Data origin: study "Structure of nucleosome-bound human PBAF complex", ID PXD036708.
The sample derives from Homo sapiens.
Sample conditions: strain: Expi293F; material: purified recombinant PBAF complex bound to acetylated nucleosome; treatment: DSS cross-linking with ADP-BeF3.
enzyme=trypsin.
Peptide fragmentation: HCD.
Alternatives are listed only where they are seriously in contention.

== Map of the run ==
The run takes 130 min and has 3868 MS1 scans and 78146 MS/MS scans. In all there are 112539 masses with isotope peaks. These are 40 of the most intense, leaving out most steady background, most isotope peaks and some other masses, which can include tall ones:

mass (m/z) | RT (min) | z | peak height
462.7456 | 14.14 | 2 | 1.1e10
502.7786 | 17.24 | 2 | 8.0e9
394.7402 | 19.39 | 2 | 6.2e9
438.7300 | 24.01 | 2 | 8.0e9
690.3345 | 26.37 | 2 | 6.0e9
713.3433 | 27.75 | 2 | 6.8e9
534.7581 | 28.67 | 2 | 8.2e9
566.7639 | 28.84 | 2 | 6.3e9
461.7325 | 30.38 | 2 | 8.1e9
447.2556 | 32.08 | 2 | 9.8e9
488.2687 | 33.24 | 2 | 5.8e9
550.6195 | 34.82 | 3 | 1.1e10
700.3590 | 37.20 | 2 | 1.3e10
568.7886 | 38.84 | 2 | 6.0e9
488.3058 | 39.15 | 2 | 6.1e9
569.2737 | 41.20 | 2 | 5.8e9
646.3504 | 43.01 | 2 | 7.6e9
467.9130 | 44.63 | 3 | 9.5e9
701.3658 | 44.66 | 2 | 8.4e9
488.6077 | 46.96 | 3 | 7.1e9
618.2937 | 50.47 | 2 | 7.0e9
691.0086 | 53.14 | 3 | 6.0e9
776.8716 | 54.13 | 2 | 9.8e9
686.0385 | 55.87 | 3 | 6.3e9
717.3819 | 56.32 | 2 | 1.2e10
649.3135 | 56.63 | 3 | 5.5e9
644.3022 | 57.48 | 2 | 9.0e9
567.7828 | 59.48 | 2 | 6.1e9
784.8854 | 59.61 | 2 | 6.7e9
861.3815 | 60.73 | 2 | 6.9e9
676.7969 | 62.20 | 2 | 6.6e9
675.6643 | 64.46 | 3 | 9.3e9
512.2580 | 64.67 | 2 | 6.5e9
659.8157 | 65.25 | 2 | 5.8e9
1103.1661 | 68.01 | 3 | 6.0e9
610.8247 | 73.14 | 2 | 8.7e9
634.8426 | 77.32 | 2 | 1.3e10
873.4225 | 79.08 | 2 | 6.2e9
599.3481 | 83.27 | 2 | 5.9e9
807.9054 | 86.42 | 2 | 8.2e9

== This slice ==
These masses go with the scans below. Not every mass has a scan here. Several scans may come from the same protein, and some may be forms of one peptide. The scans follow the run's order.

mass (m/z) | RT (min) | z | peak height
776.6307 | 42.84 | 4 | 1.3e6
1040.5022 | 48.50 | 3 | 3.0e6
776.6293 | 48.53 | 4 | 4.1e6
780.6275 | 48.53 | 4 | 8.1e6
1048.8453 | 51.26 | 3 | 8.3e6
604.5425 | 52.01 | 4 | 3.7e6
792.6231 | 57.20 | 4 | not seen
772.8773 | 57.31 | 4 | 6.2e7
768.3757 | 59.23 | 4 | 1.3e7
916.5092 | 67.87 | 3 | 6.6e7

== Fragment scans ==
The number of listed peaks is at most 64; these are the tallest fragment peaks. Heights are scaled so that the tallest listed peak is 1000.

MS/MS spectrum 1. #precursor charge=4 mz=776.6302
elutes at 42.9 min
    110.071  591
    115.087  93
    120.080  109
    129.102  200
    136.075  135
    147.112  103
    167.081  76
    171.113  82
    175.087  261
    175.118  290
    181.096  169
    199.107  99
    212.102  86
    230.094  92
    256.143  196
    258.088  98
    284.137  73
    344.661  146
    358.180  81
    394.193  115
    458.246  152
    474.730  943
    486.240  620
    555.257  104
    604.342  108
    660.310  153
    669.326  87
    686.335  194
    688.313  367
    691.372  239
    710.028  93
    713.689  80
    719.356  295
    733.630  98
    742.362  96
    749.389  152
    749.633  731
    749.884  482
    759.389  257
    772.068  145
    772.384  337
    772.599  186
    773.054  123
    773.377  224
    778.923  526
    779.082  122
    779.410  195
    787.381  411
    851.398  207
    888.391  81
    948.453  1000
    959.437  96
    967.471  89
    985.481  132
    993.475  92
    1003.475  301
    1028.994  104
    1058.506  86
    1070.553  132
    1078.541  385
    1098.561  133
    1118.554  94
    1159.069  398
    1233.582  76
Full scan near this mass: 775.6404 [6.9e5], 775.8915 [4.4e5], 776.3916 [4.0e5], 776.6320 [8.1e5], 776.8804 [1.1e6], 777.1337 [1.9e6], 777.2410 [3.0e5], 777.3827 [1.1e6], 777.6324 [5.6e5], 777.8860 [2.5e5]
Explained peaks:
mz,ion
110.071,imm(H)
171.113,internal AV
175.118,y1
181.096,internal PT-18
199.107,internal PT
212.102,internal PN
230.094,internal PC[Carbamidomethyl]-28
258.088,internal PC[Carbamidomethyl]
344.661,b5^2
358.180,b3
394.193,b6^2
458.246,a4
474.730,y8^2
486.240,b4
604.342,y5
669.326,y18^3
686.335,b18^3
688.313,b5
691.372,y6
719.356,b19^3
742.362,b13^2
759.389,a6
772.384,prec-17^4
773.054,y21^3
787.381,b6
851.398,y7
948.453,y8
967.471,b8-18
985.481,b8
993.475,b17^2
1003.475,y18^2
1028.994,b18^2
1078.541,b19^2
1098.561,b9
1118.554,y10
1159.069,y21^2
1233.582,y11
Candidate: RNSQW[Oxidation]VPTLPNSSHHLDAVPC[Carbamidomethyl]STTINR
Confidence: strong
Lower-ranked matches: none found
Source protein: SWI/SNF-related matrix-associated actin-dependent regulator of chromatin subfamily B member 1 (SMARCB1, Q12824)

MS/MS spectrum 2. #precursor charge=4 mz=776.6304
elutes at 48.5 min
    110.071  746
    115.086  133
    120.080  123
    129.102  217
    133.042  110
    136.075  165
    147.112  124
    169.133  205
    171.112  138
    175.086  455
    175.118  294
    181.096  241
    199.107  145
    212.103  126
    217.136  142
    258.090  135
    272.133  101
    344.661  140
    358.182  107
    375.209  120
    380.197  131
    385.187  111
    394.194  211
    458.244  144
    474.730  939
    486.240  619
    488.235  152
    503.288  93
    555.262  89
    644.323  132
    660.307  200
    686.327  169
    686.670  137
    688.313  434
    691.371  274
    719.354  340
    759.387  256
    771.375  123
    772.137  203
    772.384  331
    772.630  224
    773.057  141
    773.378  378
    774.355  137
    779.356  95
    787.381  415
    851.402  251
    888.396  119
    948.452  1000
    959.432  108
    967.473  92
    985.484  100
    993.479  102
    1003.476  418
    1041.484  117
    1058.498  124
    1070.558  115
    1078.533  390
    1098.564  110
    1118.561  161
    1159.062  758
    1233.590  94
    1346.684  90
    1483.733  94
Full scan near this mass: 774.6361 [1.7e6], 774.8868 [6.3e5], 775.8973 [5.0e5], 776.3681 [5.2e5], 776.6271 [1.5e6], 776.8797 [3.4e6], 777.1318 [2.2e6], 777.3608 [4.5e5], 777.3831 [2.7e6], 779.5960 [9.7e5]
Same precursor as scan 1, but 6 min later. Shared peaks include scan 1's y6, y7, y8, y8^2, y10, y11, y18^2 and y21^2.
Explained peaks:
mz,ion
110.071,imm(H)
133.042,imm(C(cam))
171.112,internal AV
175.118,y1
181.096,internal PT-18
199.107,internal PT
212.103,internal PN
258.090,internal PC[Carbamidomethyl]
272.133,y2-17
344.661,b5^2
358.182,b3
385.187,b6-18^2
394.194,b6^2
458.244,a4
474.730,y8^2
486.240,b4
503.288,y4
686.327,b18^3
688.313,b5
691.371,y6
719.354,b19^3
759.387,a6
772.137,prec-18^4
772.384,prec-18^4+i
772.630,prec-18^4+2i
787.381,b6
851.402,y7
948.452,y8
967.473,b8-18
985.484,b8
993.479,b17^2
1003.476,y18^2
1078.533,b19^2
1098.564,b9
1118.561,y10
1159.062,y21^2
1233.590,y11
1483.733,b13
Candidate: RNSQW[Oxidation]VPTLPNSSHHLDAVPC[Carbamidomethyl]STTINR
Confidence: strong
Lower-ranked matches: none found
Source protein: SWI/SNF-related matrix-associated actin-dependent regulator of chromatin subfamily B member 1 (SMARCB1, Q12824)

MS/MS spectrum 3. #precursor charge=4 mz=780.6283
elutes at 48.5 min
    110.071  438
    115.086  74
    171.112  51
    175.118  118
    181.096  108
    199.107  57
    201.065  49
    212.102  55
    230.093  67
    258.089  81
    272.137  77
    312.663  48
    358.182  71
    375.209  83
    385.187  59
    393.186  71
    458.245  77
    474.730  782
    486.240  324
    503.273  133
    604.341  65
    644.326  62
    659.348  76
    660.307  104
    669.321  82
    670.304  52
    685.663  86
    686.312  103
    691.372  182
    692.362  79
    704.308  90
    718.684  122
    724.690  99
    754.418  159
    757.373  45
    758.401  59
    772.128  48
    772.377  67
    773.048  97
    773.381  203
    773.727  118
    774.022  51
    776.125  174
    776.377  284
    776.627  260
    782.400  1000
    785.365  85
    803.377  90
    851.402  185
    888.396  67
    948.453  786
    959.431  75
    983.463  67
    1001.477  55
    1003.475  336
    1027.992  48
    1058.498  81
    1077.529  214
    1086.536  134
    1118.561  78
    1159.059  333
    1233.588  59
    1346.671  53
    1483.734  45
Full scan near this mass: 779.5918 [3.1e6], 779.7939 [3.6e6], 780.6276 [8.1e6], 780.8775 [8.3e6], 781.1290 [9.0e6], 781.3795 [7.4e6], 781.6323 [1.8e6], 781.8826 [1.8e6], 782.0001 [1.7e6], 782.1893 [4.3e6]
Compared with scan 2, the neutral mass is about 15.99 Da heavier. Recurring here: that scan's y6, y7, y8, y8^2, y10, y11, y18^2 and y21^2. Moved by the same mass, divided by the ion's charge: that scan's b5 to 704.308, b6 to 803.377, b8 to 1001.477, b19^2 to 1086.536, b19^3 to 724.690.
Explained peaks:
mz,ion
110.071,imm(H)
171.112,internal AV
175.118,y1
181.096,internal PT-18
199.107,internal PT
212.102,internal PN
230.093,internal PC[Carbamidomethyl]-28
258.089,internal PC[Carbamidomethyl]
272.137,y2-17
358.182,b3
393.186,b6-18^2
458.245,a4
474.730,y8^2
486.240,b4
604.341,y5
669.321,y18^3
691.372,y6
704.308,b5
724.690,b19^3
773.048,y21^3
773.381,y21^3+i
776.125,prec-18^4
776.377,prec-17^4
776.627,prec-17^4+i
785.365,b6-18
803.377,b6
851.402,y7
948.453,y8
983.463,b8-18
1001.477,b8
1003.475,y18^2
1027.992,b18-18^2
1077.529,b19-18^2
1086.536,b19^2
1118.561,y10
1159.059,y21^2
1233.588,y11
1346.671,y12
1483.734,y13
Candidate: RNSQW[Dioxidation]VPTLPNSSHHLDAVPC[Carbamidomethyl]STTINR
Confidence: strong
Lower-ranked matches: none found
Source protein: SWI/SNF-related matrix-associated actin-dependent regulator of chromatin subfamily B member 1 (SMARCB1, Q12824)

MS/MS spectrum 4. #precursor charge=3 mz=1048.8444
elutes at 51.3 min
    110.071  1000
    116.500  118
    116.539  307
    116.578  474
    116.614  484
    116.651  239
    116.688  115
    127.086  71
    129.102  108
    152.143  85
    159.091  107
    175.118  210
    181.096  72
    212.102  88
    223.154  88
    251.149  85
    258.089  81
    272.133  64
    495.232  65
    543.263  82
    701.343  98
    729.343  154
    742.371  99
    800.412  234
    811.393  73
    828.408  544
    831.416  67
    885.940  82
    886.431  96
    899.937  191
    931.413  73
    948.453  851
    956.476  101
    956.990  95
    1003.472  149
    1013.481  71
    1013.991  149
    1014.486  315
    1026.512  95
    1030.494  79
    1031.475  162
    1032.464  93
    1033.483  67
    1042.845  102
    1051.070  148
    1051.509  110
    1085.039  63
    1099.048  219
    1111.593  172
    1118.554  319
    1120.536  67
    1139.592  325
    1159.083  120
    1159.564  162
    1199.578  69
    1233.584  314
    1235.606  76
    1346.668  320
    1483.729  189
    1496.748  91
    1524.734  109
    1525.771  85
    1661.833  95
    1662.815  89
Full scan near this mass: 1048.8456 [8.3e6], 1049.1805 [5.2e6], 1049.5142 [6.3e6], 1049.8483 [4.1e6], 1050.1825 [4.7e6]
Explained peaks:
mz,ion
110.071,imm(H)
159.091,imm(W)
175.118,y1
212.102,internal PN
223.154,internal HL-28
251.149,internal HL
258.089,internal PC[Carbamidomethyl]
272.133,b4^2
543.263,b4
701.343,a5
729.343,b5
742.371,y13^2
800.412,a6
811.393,b6-17
828.408,b6
831.416,b14^2
899.937,b15^2
931.413,y8-17
948.453,y8
956.476,b16^2
1003.472,y18^2
1013.991,b17^2
1014.486,b17^2+i
1026.512,b8
1030.494,y9-17
1042.845,prec-18^3
1051.509,y19-17^2
1099.048,b19^2
1111.593,a9
1118.554,y10
1139.592,b9
1159.083,y21^2
1199.578,y22-18^2
1233.584,y11
1346.668,y12
1483.729,y13
1496.748,a13
1524.734,b13
1661.833,b14
Candidate: [Carbamidomethyl]-RNSQWVPTLPNSSHHLDAVPC[Carbamidomethyl]STTINR
Confidence: very weak
Lower-ranked matches: none found
Source protein: SWI/SNF-related matrix-associated actin-dependent regulator of chromatin subfamily B member 1 (SMARCB1, Q12824), if the peptide is right

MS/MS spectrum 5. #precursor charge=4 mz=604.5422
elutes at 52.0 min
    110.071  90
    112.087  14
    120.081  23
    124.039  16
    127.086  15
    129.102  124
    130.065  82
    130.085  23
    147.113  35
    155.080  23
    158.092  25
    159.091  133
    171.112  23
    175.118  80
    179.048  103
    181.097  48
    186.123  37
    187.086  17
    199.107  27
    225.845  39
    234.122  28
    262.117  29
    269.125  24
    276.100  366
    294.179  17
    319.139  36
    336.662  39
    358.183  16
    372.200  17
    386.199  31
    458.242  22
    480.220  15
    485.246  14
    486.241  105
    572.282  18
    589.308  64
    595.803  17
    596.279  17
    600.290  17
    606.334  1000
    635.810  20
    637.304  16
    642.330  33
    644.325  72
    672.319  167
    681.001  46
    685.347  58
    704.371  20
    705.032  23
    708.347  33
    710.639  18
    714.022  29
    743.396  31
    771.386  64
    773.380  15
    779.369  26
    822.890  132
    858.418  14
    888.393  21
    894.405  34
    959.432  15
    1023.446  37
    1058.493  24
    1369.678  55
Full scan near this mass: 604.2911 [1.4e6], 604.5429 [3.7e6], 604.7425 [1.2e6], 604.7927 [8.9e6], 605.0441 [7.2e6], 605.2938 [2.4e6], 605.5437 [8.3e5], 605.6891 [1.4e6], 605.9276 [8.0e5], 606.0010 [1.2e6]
Explained peaks:
mz,ion
110.071,imm(H)
112.087,imm(R-17)
159.091,imm(W)
179.048,y1
276.100,y2
336.662,b5^2
358.183,b3
386.199,b6^2
458.242,a4
485.246,b8^2
486.241,b4
600.290,prec-17^4
644.325,a5
672.319,b5
681.001,b18^3
714.022,b19^3
743.396,a6
771.386,b6
822.890,y15^2
Candidate: RNSQWVPTLPNSSHHLDAVPC[Carbamidomethyl]
Confidence: strong
Lower-ranked matches: none found
Source protein: SWI/SNF-related matrix-associated actin-dependent regulator of chromatin subfamily B member 1 (SMARCB1, Q12824)

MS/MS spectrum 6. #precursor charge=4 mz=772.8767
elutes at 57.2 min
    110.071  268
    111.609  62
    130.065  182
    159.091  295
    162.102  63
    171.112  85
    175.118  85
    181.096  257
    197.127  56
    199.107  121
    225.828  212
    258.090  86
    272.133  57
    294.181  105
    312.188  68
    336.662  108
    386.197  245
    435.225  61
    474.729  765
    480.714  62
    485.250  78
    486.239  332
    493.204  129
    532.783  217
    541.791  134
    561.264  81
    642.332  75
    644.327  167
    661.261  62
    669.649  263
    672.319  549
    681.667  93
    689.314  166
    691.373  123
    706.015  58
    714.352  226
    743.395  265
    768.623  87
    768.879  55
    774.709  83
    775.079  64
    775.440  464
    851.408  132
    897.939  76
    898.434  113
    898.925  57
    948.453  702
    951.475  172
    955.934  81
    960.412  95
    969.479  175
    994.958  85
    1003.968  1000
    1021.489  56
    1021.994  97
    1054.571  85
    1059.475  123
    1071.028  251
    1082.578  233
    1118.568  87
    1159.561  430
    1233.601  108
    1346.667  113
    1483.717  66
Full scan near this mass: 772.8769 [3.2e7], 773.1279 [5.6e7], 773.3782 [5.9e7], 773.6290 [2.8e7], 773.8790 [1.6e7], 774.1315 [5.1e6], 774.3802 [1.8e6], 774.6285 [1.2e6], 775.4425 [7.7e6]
Compared with scan 1, the neutral mass is about 15.01 Da lighter. Recurring here: scan 1's b4, y1, y6, y7, y8, y8^2, y10 and y11. Shifted by that mass, divided by the ion's charge: that scan's b18^2 to 1021.489, b19^2 to 1071.028, b19^3 to 714.352.
Explained peaks:
mz,ion
110.071,imm(H)
159.091,imm(W)
171.112,internal AV
175.118,y1
181.096,internal PT-18
197.127,internal VP
199.107,internal PT
258.090,internal PC[Carbamidomethyl]
272.133,y2-17
336.662,b5^2
386.197,b6^2
474.729,y8^2
485.250,b8^2
486.239,b4
532.783,b9-18^2
541.791,b9^2
644.327,a5
669.649,y18^3
672.319,b5
691.373,y6
714.352,b19^3
768.623,prec-17^4
768.879,prec-17^4+i
851.408,y7
897.939,y16^2
898.434,y16^2+i
948.453,y8
951.475,b8-18
969.479,b8
994.958,y18-18^2
1003.968,y18^2
1021.489,b18^2
1021.994,b18^2+i
1054.571,a9
1071.028,b19^2
1082.578,b9
1118.568,y10
1159.561,y21^2
1233.601,y11
1346.667,y12
1483.717,y13
Candidate: RNSQWVPTLPN[Deamidated]SSHHLDAVPC[Carbamidomethyl]STTINR
Confidence: strong
Lower-ranked matches: none found
Source protein: SWI/SNF-related matrix-associated actin-dependent regulator of chromatin subfamily B member 1 (SMARCB1, Q12824)

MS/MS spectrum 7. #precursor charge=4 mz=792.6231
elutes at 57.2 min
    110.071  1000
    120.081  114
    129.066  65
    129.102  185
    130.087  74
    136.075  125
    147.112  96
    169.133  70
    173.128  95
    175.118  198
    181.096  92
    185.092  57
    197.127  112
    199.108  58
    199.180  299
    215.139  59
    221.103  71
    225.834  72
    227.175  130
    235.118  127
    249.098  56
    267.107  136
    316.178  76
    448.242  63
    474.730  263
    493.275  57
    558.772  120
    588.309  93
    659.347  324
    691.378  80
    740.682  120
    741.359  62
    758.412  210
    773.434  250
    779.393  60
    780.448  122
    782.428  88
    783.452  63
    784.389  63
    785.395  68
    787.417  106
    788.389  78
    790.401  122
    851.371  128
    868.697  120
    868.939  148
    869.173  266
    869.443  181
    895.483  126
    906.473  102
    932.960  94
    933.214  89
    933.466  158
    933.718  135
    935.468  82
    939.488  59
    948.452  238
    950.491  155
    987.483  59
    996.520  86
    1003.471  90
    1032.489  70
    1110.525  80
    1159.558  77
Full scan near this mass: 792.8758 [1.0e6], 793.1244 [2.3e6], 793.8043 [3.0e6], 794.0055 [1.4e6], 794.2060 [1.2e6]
Explained peaks: none
Candidate: no peptide assigned

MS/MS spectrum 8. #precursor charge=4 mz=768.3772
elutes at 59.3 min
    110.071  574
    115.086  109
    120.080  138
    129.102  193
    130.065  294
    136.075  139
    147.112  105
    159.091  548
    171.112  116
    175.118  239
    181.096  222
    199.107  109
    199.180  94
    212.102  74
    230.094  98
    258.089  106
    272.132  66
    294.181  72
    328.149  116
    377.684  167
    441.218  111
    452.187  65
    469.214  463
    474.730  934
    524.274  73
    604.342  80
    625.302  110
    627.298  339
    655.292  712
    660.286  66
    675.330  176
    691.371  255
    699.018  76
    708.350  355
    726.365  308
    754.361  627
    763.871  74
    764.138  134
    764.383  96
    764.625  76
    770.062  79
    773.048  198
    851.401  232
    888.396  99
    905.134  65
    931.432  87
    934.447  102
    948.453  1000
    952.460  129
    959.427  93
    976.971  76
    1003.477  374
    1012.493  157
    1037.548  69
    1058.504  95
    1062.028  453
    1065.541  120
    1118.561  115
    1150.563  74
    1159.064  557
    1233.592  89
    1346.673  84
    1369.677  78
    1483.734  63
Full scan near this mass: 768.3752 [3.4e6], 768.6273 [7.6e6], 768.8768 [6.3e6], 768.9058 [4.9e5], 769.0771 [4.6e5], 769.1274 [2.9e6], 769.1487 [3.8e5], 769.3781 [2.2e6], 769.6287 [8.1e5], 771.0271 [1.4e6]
Compared with scan 6, this peptide measures about 18.00 Da lighter. Recurring here: that scan's y1, y6, y8, y8^2, y10, y11, y12 and y13. Shifted by that mass, divided by the ion's charge: scan 6's b18^2 to 1012.493, b19^2 to 1062.028, b19^3 to 708.350.
Explained peaks:
mz,ion
110.071,imm(H)
159.091,imm(W)
171.112,internal AV
175.118,y1
181.096,internal PT-18
199.107,internal PT
212.102,internal PN
230.094,internal PC[Carbamidomethyl]-28
258.089,internal PC[Carbamidomethyl]
272.132,y2-17
328.149,b5^2
377.684,b6^2
441.218,a4
452.187,b4-17
469.214,b4
474.730,y8^2
604.342,y5
627.298,a5
655.292,b5
660.286,internal PNSSHH
675.330,b18^3
691.371,y6
708.350,b19^3
726.365,a6
754.361,b6
763.871,prec-18^4
773.048,y21^3
931.432,y8-17
934.447,b8-18
948.453,y8
952.460,b8
976.971,b17^2
1003.477,y18^2
1012.493,b18^2
1037.548,a9
1062.028,b19^2
1065.541,b9
1118.561,y10
1150.563,y21-17^2
1159.064,y21^2
1233.592,y11
1346.673,y12
1483.734,y13
Candidate: RN[Ammonia-loss]SQWVPTLPNSSHHLDAVPC[Carbamidomethyl]STTINR
Confidence: weak
Lower-ranked matches: RNSQ[Ammonia-loss]WVPTLPNSSHHLDAVPC[Carbamidomethyl]STTINR - very weak
Positional isomers that this scan does not fully resolve.
Source protein: SWI/SNF-related matrix-associated actin-dependent regulator of chromatin subfamily B member 1 (SMARCB1, Q12824), if the peptide is right

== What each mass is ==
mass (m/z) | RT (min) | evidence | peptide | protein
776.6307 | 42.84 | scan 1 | RNSQW[Oxidation]VPTLPNSSHHLDAVPC[Carbamidomethyl]STTINR | SMARCB1
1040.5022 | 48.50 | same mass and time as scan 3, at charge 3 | RNSQW[Dioxidation]VPTLPNSSHHLDAVPC[Carbamidomethyl]STTINR | SMARCB1
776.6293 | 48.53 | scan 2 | RNSQW[Oxidation]VPTLPNSSHHLDAVPC[Carbamidomethyl]STTINR | SMARCB1
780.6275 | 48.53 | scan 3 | RNSQW[Dioxidation]VPTLPNSSHHLDAVPC[Carbamidomethyl]STTINR | SMARCB1
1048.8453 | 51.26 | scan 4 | [Carbamidomethyl]-RNSQWVPTLPNSSHHLDAVPC[Carbamidomethyl]STTINR (only a guess) | SMARCB1, if the peptide is right
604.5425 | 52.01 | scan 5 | RNSQWVPTLPNSSHHLDAVPC[Carbamidomethyl] | SMARCB1
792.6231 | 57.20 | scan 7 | unlabelled | -
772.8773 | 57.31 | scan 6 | RNSQWVPTLPN[Deamidated]SSHHLDAVPC[Carbamidomethyl]STTINR | SMARCB1
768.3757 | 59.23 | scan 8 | RN[Ammonia-loss]SQWVPTLPNSSHHLDAVPC[Carbamidomethyl]STTINR (uncertain) | SMARCB1, if the peptide is right
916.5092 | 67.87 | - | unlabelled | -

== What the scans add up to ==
- Scans 1, 2, 3, 5 and 6: 2 peptides of SWI/SNF-related matrix-associated actin-dependent regulator of chromatin subfamily B member 1 (SMARCB1, Q12824). These scans cover residues 127-153 of its 385 residues. Scans 4 and 8 may belong here too.